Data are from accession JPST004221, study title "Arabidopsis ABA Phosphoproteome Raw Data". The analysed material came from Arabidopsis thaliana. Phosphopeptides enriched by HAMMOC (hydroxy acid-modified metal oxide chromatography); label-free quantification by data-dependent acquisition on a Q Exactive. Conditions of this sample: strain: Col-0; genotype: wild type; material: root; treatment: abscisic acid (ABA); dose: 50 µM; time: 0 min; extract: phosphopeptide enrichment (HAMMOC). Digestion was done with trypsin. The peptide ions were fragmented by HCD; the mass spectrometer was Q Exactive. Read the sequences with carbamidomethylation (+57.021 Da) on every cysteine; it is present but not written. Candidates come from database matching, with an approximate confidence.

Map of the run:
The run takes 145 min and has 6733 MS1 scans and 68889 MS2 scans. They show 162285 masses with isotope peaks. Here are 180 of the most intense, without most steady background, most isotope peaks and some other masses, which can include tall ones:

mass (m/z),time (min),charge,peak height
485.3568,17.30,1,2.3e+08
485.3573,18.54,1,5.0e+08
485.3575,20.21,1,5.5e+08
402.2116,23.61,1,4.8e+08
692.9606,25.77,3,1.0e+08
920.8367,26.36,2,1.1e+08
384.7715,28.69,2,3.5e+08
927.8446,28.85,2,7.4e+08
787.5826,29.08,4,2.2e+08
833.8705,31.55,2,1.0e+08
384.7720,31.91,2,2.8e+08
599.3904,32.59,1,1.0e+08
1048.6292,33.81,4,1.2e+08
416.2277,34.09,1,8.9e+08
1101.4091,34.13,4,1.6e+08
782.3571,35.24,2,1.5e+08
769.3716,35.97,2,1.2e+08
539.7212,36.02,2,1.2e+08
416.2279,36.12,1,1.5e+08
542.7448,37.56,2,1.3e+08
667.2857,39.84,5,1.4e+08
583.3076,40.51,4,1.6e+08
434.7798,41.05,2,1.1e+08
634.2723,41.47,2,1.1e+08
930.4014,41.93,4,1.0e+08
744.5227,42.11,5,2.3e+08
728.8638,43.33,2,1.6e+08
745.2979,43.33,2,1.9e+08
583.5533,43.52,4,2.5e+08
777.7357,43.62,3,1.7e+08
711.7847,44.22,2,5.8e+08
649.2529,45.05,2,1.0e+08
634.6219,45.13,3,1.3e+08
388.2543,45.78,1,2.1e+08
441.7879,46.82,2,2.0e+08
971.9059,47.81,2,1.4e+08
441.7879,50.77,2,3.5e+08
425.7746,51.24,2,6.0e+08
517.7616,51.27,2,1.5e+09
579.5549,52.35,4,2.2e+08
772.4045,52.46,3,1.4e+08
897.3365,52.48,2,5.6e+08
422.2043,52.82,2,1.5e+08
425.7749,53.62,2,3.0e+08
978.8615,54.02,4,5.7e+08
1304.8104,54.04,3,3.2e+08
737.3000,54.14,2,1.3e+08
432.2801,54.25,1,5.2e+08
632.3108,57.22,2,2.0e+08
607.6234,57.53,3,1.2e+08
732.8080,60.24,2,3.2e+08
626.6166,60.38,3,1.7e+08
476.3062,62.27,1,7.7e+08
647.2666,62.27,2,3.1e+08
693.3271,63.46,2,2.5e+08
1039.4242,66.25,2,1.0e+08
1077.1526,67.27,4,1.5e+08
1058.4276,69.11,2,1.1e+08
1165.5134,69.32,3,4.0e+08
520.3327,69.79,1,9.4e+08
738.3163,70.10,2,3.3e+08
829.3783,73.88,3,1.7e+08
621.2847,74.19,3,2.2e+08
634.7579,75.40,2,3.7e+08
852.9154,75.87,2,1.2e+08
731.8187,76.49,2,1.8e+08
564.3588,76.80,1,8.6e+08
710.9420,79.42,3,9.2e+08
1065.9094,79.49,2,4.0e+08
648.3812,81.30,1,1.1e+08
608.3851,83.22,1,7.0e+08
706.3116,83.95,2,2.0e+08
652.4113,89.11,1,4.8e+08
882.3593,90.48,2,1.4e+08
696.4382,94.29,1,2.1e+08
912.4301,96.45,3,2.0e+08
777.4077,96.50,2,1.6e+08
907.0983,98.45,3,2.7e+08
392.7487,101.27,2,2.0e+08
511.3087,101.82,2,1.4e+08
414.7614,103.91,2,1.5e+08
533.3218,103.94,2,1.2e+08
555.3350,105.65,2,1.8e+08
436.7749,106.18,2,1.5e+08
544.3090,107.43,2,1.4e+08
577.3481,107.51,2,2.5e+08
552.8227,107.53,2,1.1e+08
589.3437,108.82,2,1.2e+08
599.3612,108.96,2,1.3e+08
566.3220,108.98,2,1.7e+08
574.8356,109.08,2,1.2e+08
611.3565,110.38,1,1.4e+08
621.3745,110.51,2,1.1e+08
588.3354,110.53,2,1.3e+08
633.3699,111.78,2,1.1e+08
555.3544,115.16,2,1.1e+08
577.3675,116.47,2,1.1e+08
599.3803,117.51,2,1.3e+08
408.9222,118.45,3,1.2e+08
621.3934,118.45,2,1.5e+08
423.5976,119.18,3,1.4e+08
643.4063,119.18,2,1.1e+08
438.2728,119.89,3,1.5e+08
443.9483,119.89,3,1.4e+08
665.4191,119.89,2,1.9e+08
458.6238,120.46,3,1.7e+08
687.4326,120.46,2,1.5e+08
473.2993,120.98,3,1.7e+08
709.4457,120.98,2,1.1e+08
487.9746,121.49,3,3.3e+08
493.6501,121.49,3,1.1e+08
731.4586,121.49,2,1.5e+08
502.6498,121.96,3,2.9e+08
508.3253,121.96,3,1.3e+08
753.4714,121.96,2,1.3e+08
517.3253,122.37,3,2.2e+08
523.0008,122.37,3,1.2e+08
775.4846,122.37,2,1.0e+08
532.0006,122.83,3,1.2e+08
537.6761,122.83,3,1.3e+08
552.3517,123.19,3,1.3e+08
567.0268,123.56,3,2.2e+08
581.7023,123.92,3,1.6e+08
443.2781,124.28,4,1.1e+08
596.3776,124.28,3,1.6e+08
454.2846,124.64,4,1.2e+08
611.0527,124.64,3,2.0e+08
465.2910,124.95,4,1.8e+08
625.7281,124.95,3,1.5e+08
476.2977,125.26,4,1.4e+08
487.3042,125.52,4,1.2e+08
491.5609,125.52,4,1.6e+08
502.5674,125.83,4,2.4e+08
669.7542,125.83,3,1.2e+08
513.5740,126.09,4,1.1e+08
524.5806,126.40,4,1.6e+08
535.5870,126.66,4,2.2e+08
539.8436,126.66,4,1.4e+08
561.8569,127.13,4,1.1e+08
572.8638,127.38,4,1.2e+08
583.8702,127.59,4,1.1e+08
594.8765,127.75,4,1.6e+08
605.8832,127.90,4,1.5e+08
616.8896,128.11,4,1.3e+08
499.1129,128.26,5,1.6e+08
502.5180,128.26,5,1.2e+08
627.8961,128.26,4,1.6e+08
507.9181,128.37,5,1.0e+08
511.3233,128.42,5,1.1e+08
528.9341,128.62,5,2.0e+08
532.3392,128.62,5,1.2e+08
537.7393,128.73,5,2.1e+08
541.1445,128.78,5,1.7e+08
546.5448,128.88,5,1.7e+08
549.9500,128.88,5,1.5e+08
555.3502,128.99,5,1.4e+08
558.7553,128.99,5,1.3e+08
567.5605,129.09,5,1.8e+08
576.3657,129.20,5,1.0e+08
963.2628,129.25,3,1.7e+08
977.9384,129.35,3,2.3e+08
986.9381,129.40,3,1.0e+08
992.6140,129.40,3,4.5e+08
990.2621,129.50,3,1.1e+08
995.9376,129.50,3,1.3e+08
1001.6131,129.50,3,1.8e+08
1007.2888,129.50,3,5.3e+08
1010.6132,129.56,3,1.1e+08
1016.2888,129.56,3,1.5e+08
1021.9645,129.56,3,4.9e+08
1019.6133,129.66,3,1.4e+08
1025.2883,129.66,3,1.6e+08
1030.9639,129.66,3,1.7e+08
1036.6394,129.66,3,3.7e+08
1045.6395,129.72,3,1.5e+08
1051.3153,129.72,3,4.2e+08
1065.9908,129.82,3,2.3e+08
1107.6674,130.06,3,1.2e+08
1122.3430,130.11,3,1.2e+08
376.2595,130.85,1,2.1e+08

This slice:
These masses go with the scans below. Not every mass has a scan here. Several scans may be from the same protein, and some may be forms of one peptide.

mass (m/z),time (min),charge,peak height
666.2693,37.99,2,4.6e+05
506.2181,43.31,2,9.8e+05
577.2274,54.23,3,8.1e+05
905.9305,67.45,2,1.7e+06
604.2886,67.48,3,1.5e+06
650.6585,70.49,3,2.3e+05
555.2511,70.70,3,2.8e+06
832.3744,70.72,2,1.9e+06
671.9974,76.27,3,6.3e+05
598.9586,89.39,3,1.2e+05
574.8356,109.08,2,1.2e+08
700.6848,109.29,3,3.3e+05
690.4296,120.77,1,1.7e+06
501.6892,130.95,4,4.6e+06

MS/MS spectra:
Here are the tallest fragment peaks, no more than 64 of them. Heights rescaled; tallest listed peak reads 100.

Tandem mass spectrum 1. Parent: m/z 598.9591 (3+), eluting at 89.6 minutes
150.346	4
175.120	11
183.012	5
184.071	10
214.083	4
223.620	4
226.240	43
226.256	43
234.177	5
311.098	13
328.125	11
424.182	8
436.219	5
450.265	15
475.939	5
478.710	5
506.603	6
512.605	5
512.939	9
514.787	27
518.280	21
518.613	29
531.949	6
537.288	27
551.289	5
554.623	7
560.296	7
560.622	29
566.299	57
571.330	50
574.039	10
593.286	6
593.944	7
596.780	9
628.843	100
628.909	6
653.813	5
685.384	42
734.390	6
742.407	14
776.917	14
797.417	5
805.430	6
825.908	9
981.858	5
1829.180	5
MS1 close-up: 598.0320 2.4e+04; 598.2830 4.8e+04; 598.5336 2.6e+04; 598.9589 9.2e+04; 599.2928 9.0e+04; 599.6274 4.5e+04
Assignments: 175.12: y1, 214.08: b3-H3PO4, 328.13: b4-H3PO4, 450.27: y7++, 514.79: y8++, 566.30: parent-H3PO4+++, 571.33: y9++, 593.29: parent-NH3+++, 628.84: y10++, 685.38: y11++, 742.41: y12++, 776.92: y13-H3PO4++, 805.43: y14-H3PO4++, 825.91: y13++
Matches: {"SGS(ph)NLDIENMRPLIR": "99%"}

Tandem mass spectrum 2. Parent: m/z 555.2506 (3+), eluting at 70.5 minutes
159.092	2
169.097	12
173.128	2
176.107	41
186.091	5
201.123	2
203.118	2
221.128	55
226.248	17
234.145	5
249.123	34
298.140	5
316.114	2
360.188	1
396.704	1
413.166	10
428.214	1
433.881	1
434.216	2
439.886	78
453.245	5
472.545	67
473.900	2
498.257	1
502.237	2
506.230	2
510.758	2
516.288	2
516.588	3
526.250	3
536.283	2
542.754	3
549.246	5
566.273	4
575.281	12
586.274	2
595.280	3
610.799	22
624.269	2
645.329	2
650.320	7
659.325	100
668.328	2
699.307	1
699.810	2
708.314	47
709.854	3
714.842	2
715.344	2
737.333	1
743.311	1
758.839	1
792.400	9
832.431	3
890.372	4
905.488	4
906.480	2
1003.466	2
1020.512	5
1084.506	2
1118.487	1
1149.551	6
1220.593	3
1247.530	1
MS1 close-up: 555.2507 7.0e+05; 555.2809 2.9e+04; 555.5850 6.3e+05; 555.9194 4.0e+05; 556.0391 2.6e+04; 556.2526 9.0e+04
Assignments: 169.10: internal PA, 221.13: a2, 234.15: y2, 249.12: b2, 298.14: internal PAE, 316.11: internal AED, 360.19: y4-H3PO4, 396.70: y7-H3PO4++, 413.17: internal PAED, 453.25: y8-H3PO4++, 472.55: y12+++, 502.24: y8++, 506.23: y13+++, 510.76: y9-H3PO4++, 516.29: y5-H3PO4, 526.25: internal PAEDI, 549.25: parent-H2O+++, 575.28: y10-H3PO4++, 595.28: b10-NH3++, 610.80: y11-H3PO4++, 624.27: y10++, 645.33: y6-H3PO4, 659.33: y12-H3PO4++, 699.31: y12-H2O++, 699.81: y12-H2O++ isotope, 708.31: y12++, 709.85: y13-H3PO4++, 743.31: y6, 758.84: y13++, 792.40: y7-H3PO4, 890.37: y7, 905.49: y8-H3PO4, 1003.47: y8, 1020.51: y9-H3PO4, 1118.49: y9, 1149.55: y10-H3PO4, 1220.59: y11-H3PO4, 1247.53: y10
Matches: {"FTPAEDIFERGS(ph)SK": "90%", "FTPAEDIFERGSS(ph)K": "10%"}
The doubt is over which residue is modified.

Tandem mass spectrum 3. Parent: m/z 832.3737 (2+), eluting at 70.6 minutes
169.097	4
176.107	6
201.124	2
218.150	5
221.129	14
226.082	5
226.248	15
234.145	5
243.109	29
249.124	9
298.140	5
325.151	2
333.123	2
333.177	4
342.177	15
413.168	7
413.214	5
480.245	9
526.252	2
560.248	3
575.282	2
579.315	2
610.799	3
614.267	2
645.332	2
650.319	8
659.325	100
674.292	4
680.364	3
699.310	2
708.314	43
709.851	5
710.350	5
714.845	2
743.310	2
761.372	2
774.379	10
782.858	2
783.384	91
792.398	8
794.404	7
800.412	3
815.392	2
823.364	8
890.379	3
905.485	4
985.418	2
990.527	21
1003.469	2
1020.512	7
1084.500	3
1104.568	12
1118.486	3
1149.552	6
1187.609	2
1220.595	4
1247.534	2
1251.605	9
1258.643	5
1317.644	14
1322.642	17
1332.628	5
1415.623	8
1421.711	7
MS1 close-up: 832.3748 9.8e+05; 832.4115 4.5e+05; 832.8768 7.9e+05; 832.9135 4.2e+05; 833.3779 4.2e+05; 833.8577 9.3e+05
The same neutral mass as scan 2, at another charge and at about the same time. Recurring here: that scan's b2, y2, y6, y7, y8, y9, y10 and y12++.
Assignments: 169.10: internal PA, 221.13: a2, 234.15: y2, 249.12: b2, 298.14: internal PAE, 413.17: internal PAED, 526.25: internal PAEDI, 575.28: y10-H3PO4++, 610.80: y11-H3PO4++, 614.27: y5, 645.33: y6-H3PO4, 659.33: y12-H3PO4++, 699.31: y12-H2O++, 708.31: y12++, 709.85: y13-H3PO4++, 710.35: y13-H3PO4++ isotope, 743.31: y6, 783.38: parent-H3PO4++, 792.40: y7-H3PO4, 823.36: parent-H2O++, 890.38: y7, 905.49: y8-H3PO4, 1003.47: y8, 1020.51: y9-H3PO4, 1118.49: y9, 1149.55: y10-H3PO4, 1220.60: y11-H3PO4, 1247.53: y10, 1317.64: y12-H3PO4, 1332.63: b12-H3PO4, 1415.62: y12
Matches: {"FTPAEDIFERGS(ph)SK": "95%"}
Likely co-fragmented peptide: NQVAM(ox)NPVNTVFDAK (2+), giving 218.15: y2, 243.11: b2, 333.18: y3, 342.18: b3, 413.21: b4, 480.25: y4, 560.25: b5, 579.32: y5, 674.29: b6, 680.36: y6, 794.40: y7, 990.53: y9, 1104.57: y10, 1251.61: y11, 1322.64: y12, 1421.71: y13

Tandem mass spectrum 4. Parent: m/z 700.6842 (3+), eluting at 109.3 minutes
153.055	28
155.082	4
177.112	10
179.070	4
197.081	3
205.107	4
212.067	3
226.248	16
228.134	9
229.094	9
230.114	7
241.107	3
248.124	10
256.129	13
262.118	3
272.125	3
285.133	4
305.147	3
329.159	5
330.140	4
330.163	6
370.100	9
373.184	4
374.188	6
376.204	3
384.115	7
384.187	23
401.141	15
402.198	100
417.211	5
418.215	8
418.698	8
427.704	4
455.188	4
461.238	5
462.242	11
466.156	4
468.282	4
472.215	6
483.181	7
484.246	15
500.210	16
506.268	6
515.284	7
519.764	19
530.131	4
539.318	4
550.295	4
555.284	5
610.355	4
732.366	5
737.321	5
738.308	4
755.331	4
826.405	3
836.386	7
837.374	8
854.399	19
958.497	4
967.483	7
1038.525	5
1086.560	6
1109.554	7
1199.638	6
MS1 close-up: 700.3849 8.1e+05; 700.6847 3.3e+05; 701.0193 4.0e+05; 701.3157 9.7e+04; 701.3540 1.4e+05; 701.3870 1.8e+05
Assignments: none
Matches: unassigned

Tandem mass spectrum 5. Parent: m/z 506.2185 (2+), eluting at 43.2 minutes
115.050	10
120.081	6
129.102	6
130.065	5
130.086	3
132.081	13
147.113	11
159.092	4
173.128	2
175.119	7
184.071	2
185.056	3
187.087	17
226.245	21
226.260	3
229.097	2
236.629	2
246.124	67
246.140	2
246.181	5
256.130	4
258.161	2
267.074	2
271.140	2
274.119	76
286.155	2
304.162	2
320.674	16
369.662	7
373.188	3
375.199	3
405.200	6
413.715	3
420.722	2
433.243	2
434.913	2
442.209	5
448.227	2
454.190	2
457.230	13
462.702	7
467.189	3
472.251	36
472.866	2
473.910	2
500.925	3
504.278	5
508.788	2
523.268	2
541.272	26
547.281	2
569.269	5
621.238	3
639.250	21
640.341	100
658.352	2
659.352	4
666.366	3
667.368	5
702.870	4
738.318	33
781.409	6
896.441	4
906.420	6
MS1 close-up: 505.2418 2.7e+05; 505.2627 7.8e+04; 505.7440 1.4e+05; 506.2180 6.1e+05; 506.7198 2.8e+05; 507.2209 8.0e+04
Assignments: 159.09: immonium W, 175.12: y1, 236.63: y4++, 246.12: a2, 258.16: internal WV-CO, 267.07: internal VS(ph), 271.14: y5-H3PO4++, 274.12: b2, 286.16: internal WV, 304.16: y2, 320.67: y6-H3PO4++, 369.66: y6++, 373.19: b3, 375.20: y3, 413.72: y7-H3PO4++, 442.21: b4-H3PO4, 454.19: y7-NH3++, 457.23: parent-H3PO4++, 462.70: y7++, 472.25: y4, 541.27: y5-H3PO4, 621.24: y5-H2O, 639.25: y5, 640.34: y6-H3PO4, 738.32: y6
Matches: {"SWVS(ph)PAER": "99%"}

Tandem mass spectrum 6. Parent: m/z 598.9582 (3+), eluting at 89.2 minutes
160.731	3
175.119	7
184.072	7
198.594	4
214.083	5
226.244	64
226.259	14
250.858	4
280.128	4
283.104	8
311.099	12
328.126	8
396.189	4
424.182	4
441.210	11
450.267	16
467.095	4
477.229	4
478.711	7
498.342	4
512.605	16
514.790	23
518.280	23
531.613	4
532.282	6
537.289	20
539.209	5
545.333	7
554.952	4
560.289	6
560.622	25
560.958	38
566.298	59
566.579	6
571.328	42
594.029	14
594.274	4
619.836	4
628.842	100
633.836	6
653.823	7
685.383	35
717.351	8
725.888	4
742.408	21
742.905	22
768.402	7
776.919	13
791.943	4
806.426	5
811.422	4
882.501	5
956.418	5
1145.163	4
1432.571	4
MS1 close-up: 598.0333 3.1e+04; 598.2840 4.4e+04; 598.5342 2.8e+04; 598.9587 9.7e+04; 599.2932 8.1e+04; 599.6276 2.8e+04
The same precursor as scan 1 and at about the same time. The peaks in common include scan 1's y1, y7++, y8++, y9++, y10++, y11++ and y12++.
Assignments: 175.12: y1, 214.08: b3-H3PO4, 328.13: b4-H3PO4, 441.21: b5-H3PO4, 450.27: y7++, 498.34: y4, 514.79: y8++, 566.30: parent-H3PO4+++, 571.33: y9++, 619.84: y10-H2O++, 628.84: y10++, 685.38: y11++, 742.41: y12++, 742.91: y12++ isotope, 776.92: y13-H3PO4++, 882.50: y7-NH3
Matches: {"SGS(ph)NLDIENMRPLIR": "90%", "S(ph)GSNLDIENMRPLIR": "5%"}
The doubt is over which residue is modified.

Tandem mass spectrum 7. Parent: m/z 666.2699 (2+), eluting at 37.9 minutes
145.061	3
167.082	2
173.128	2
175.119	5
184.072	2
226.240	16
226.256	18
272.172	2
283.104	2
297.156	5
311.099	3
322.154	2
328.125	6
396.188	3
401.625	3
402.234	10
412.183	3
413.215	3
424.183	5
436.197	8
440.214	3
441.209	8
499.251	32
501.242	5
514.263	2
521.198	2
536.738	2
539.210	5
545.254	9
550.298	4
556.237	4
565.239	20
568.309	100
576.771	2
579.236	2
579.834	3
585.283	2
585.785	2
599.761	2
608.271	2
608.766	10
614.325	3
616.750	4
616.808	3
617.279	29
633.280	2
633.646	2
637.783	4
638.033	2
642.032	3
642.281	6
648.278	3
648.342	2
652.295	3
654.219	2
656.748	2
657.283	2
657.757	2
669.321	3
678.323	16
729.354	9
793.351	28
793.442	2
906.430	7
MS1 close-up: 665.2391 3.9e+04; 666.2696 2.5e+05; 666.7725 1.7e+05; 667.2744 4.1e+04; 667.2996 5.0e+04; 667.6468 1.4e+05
Assignments: 145.06: b2, 175.12: y1, 322.15: y2, 328.13: b4-H3PO4, 436.20: y3, 441.21: b5-H3PO4, 501.24: y4-CH4SO, 545.25: y9-H3PO4++, 556.24: b6-H3PO4, 565.24: y4, 614.33: y5-CH4SO, 617.28: parent-H3PO4++, 654.22: b6, 657.76: parent-NH3++, 669.32: b7-H3PO4, 678.32: y5, 729.35: y6-CH4SO, 793.35: y6, 906.43: y7
Matches: {"SGS(ph)NLDIENM(ox)R": "98%"}

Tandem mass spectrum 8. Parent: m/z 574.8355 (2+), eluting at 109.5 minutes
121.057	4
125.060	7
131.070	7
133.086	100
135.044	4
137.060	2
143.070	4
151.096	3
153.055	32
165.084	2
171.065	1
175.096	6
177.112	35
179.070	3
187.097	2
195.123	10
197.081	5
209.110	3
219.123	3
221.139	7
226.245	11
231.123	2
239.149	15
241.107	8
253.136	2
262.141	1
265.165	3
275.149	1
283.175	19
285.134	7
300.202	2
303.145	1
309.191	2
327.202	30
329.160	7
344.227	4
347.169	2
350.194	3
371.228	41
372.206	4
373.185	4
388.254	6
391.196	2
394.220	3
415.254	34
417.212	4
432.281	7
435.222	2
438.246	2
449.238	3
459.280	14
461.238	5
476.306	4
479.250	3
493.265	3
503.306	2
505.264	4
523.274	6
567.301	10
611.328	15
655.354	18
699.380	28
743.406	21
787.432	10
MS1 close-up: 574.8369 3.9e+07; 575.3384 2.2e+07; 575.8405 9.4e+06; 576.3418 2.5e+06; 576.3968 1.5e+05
Assignments: none
Matches: no confident match

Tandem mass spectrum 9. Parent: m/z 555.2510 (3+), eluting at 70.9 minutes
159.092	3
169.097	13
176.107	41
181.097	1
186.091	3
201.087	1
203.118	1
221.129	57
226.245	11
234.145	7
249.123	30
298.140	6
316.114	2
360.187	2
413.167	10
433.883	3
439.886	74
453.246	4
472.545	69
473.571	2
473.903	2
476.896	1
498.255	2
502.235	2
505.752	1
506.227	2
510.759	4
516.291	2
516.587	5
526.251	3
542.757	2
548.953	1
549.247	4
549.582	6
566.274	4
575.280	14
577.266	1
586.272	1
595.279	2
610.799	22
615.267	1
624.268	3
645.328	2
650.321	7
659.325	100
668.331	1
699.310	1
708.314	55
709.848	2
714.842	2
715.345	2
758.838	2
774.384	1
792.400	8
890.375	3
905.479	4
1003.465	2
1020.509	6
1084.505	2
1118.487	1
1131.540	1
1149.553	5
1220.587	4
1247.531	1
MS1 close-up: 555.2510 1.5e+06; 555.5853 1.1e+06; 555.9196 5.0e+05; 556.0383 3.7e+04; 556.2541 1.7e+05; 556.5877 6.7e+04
The same precursor as scan 2 and at about the same time. Recurring here: that scan's y8++, y9, y10, y10++, y12++, y12+++, y13++ and y13+++.
Assignments: 169.10: internal PA, 201.09: internal AE, 221.13: a2, 234.15: y2, 249.12: b2, 298.14: internal PAE, 316.11: internal AED, 360.19: y4-H3PO4, 413.17: internal PAED, 453.25: y8-H3PO4++, 472.55: y12+++, 502.24: y8++, 506.23: y13+++, 510.76: y9-H3PO4++, 516.29: y5-H3PO4, 526.25: internal PAEDI, 549.25: parent-H2O+++, 549.58: parent-H2O+++ isotope, 575.28: y10-H3PO4++, 595.28: b10-NH3++, 610.80: y11-H3PO4++, 615.27: y10-H2O++, 624.27: y10++, 645.33: y6-H3PO4, 659.33: y12-H3PO4++, 699.31: y12-H2O++, 708.31: y12++, 709.85: y13-H3PO4++, 758.84: y13++, 792.40: y7-H3PO4, 890.38: y7, 905.48: y8-H3PO4, 1003.47: y8, 1020.51: y9-H3PO4, 1118.49: y9, 1149.55: y10-H3PO4, 1220.59: y11-H3PO4, 1247.53: y10
Matches: {"FTPAEDIFERGS(ph)SK": "90%", "FTPAEDIFERGSS(ph)K": "10%"}
The doubt is over which residue is modified.

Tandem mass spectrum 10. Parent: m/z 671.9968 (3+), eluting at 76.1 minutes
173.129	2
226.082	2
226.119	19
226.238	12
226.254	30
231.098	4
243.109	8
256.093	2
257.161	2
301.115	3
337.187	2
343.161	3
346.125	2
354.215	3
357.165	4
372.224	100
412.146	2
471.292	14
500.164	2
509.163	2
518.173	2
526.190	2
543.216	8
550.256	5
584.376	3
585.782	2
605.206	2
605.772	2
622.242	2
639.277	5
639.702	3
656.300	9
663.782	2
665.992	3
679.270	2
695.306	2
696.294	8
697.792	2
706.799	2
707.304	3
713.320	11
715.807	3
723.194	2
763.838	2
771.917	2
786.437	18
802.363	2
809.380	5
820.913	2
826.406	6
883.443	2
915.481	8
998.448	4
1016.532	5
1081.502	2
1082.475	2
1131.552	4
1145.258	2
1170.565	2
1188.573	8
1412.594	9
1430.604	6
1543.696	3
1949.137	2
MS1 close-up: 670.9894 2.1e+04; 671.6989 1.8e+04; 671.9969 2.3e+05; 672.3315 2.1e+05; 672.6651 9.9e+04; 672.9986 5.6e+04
Assignments: 226.08: b2-NH3, 226.12: internal PQ, 231.10: internal TE, 243.11: b2, 257.16: y2-H2O, 301.12: internal QN(deam)G, 343.16: internal GLGD, 346.13: internal DTE, 354.22: y3-H2O, 372.22: y3, 471.29: y4, 526.19: b5-NH3, 543.22: b5, 584.38: y5, 585.78: y11-H2O++, 639.28: b6-NH3, 656.30: b6, 665.99: parent-H2O+++, 695.31: b7-H2O, 696.29: b7-NH3, 713.32: b7, 786.44: y7, 809.38: b8-NH3, 826.41: b8, 915.48: y8, 998.45: b10, 1016.53: y9, 1082.48: b11-NH3, 1131.55: y10, 1170.57: y11-H2O, 1188.57: y11, 1412.59: b14-H2O, 1430.60: b14, 1543.70: b15
Matches: {"NQN(deam)GQLGLGDTEDSLVPQK": "95%"}

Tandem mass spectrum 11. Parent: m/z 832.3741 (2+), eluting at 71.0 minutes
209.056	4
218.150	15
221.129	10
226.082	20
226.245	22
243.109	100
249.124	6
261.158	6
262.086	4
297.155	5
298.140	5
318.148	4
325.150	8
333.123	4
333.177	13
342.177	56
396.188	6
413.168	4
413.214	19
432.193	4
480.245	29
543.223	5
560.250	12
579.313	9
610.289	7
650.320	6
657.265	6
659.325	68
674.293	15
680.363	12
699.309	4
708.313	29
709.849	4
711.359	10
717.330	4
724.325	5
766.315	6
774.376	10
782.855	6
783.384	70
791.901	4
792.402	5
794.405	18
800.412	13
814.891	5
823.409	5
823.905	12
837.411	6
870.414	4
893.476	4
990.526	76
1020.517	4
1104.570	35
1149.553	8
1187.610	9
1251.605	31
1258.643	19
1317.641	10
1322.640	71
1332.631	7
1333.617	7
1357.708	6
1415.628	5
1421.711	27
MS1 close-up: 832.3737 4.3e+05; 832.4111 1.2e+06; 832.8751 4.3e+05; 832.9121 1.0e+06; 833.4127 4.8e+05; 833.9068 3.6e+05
The same precursor as scan 3 and at about the same time. A modification may sit on another residue here, which would move the fragments between the two sites. Recurring here: that scan's b2, y12 and y12++.
Assignments: 221.13: a2, 249.12: b2, 298.14: internal PAE, 413.17: internal PAED, 659.33: y12-H3PO4++, 699.31: y12-H2O++, 708.31: y12++, 709.85: y13-H3PO4++, 774.38: b7, 783.38: parent-H3PO4++, 792.40: y7-H3PO4, 1020.52: y9-H3PO4, 1149.55: y10-H3PO4, 1317.64: y12-H3PO4, 1332.63: b12-H2O, 1333.62: b12-NH3, 1415.63: y12
Matches: {"FTPAEDIFERGSS(ph)K": "70%", "FTPAEDIFERGS(ph)SK": "20%"}
The doubt is over which residue is modified.
Likely co-fragmented peptide: NQVAM(ox)NPVNTVFDAK (2+), giving 218.15: y2, 243.11: b2, 333.18: y3, 342.18: b3, 413.21: b4, 480.25: y4, 560.25: b5, 579.31: y5, 674.29: b6, 680.36: y6, 794.41: y7, 870.41: b8, 893.48: y8, 990.53: y9, 1104.57: y10, 1251.61: y11, 1322.64: y12, 1421.71: y13

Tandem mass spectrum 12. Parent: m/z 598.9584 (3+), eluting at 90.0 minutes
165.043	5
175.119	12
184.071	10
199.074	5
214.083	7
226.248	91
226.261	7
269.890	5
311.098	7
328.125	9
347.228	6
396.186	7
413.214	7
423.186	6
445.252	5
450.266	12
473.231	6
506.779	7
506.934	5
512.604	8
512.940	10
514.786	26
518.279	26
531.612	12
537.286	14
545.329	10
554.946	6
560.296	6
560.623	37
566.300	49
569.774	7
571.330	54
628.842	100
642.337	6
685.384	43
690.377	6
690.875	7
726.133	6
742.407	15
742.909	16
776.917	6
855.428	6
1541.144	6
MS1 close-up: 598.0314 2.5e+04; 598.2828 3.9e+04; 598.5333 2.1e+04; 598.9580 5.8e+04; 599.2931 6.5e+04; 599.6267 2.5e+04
Same precursor as scan 6. Recurring here: scan 6's y1, y7++, y8++, y9++, y10++, y11++ and y12++.
Assignments: 175.12: y1, 214.08: b3-H3PO4, 328.13: b4-H3PO4, 450.27: y7++, 514.79: y8++, 566.30: parent-H3PO4+++, 571.33: y9++, 628.84: y10++, 685.38: y11++, 742.41: y12++, 742.91: y12++ isotope, 776.92: y13-H3PO4++
Matches: {"SGS(ph)NLDIENMRPLIR": "85%", "S(ph)GSNLDIENMRPLIR": "15%"}
The doubt is over which residue is modified.

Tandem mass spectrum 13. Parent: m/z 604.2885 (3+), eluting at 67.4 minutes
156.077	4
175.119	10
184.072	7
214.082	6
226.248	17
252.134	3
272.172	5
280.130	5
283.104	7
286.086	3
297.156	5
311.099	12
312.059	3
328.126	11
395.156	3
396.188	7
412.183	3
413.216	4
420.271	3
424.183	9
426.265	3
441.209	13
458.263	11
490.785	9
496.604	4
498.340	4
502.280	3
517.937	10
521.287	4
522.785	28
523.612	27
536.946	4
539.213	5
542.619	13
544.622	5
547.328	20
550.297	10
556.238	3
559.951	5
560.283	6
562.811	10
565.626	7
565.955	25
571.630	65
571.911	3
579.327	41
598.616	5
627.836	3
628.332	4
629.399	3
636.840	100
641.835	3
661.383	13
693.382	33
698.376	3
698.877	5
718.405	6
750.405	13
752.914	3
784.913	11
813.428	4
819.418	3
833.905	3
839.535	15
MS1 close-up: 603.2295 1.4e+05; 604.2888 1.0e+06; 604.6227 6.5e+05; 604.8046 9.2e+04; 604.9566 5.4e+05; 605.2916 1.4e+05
Against scan 1, this peptide measures about 15.99 Da heavier. Recurring here: that scan's y1. Shifted by that mass, divided by the ion's charge: that scan's y7++ to 458.26, y8++ to 522.79, y9++ to 579.33, y10++ to 636.84, y11++ to 693.38.
Assignments: 175.12: y1, 214.08: b3-H3PO4, 312.06: b3, 328.13: b4-H3PO4, 426.27: y7-CH4SO++, 441.21: b5-H3PO4, 458.26: y7++, 490.79: y8-CH4SO++, 498.34: y4, 522.79: y8++, 547.33: y9-CH4SO++, 556.24: b6-H3PO4, 571.63: parent-H3PO4+++, 579.33: y9++, 598.62: parent-NH3+++, 627.84: y10-H2O++, 628.33: y10-NH3++, 636.84: y10++, 661.38: y11-CH4SO++, 693.38: y11++, 718.41: y12-CH4SO++, 750.41: y12++, 784.91: y13-H3PO4++, 813.43: y14-H3PO4++, 833.91: y13++
Matches: {"SGS(ph)NLDIENM(ox)RPLIR": "98%"}

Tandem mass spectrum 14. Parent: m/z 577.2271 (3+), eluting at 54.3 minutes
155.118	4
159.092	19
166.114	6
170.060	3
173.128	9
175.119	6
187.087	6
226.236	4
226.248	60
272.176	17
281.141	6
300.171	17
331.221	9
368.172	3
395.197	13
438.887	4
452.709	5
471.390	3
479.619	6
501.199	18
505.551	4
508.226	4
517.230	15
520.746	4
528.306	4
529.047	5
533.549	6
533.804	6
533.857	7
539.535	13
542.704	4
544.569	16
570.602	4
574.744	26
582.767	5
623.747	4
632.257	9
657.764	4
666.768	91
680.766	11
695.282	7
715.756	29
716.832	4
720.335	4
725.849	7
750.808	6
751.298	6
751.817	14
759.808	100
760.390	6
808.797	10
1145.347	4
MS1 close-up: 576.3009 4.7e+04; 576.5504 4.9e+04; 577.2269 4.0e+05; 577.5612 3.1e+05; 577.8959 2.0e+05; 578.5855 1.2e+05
Assignments: 159.09: immonium W, 166.11: y2++, 175.12: y1, 272.18: a2, 281.14: y4++, 300.17: b2, 331.22: y2, 395.20: y6++, 452.71: y7++, 508.23: y8-H2O++, 517.23: y8++, 539.54: y12+++, 544.57: parent-H3PO4+++, 574.74: y9++, 623.75: y10-NH3++, 632.26: y10++, 666.77: y11-H3PO4++, 715.76: y11++, 759.81: y12-H3PO4++, 808.80: y12++
Matches: {"IWS(ph)DDEDIDDDRR": "99%"}

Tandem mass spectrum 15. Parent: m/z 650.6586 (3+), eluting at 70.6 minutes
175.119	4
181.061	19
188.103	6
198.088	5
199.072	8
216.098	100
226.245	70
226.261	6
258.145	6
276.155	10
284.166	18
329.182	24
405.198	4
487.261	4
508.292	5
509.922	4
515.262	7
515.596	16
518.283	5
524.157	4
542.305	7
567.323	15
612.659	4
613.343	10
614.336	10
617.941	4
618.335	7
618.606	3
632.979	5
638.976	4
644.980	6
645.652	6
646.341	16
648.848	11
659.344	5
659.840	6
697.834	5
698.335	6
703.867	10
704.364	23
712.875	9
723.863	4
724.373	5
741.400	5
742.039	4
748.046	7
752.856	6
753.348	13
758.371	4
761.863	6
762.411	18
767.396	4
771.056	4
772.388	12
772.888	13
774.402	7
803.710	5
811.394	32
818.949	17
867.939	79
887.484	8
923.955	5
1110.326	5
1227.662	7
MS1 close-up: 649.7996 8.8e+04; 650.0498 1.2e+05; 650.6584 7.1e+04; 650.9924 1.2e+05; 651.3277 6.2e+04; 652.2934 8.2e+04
Assignments: 188.10: a2, 198.09: b2-H2O, 199.07: b2-NH3, 216.10: b2, 258.15: y2-H2O, 276.16: y2, 329.18: b3, 405.20: y3, 508.29: y9++, 518.28: y4, 614.34: y11++, 644.98: parent-NH3+++, 646.34: y6, 648.85: y12-H3PO4++, 697.83: y12++, 698.34: y12++ isotope, 712.88: y13-H3PO4++, 752.86: y13-H2O++, 753.35: y13-NH3++, 761.86: y13++, 762.41: y14-H3PO4++, 774.40: y7, 811.39: y14++, 818.95: y15-H3PO4++, 867.94: y15++, 887.48: y8, 1227.66: y11
Matches: {"SQIVQS(ph)PDKLQGALEEK": "99%"}

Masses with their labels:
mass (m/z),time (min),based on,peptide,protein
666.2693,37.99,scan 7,SGS(ph)NLDIENM(ox)R,SAC5
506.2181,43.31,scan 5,SWVS(ph)PAER,UVR8
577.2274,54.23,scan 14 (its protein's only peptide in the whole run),IWS(ph)DDEDIDDDRR,At1g69160 (rests on one peptide)
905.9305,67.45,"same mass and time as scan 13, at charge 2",SGS(ph)NLDIENM(ox)RPLIR,SAC5
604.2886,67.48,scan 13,SGS(ph)NLDIENM(ox)RPLIR,SAC5
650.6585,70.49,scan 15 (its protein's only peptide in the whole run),SQIVQS(ph)PDKLQGALEEK,NUF2 (rests on one peptide)
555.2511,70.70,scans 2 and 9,FTPAEDIFERGS(ph)SK (site uncertain),SAC5
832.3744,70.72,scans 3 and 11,FTPAEDIFERGS(ph)SK,SAC5
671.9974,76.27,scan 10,NQN(deam)GQLGLGDTEDSLVPQK,UVR8
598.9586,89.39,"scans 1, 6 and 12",SGS(ph)NLDIENMRPLIR,SAC5
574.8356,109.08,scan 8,"likely an ethoxylated polymer, in a series 44.026 Da apart in neutral mass",-
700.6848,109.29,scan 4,unassigned,-
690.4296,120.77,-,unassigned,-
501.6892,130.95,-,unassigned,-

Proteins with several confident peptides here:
- Scans 1, 2, 3, 6, 7, 9, 11, 12 and 13: 3 peptides of Phosphoinositide phosphatase SAC5 (SAC5, Q8RW97). These scans cover residues 607-621 and 719-732 of its 785 residues.
- Scans 5 and 10: 2 peptides of Ultraviolet-B receptor UVR8 (UVR8, Q9FN03). These scans cover residues 147-165 and 399-406 of its 440 residues.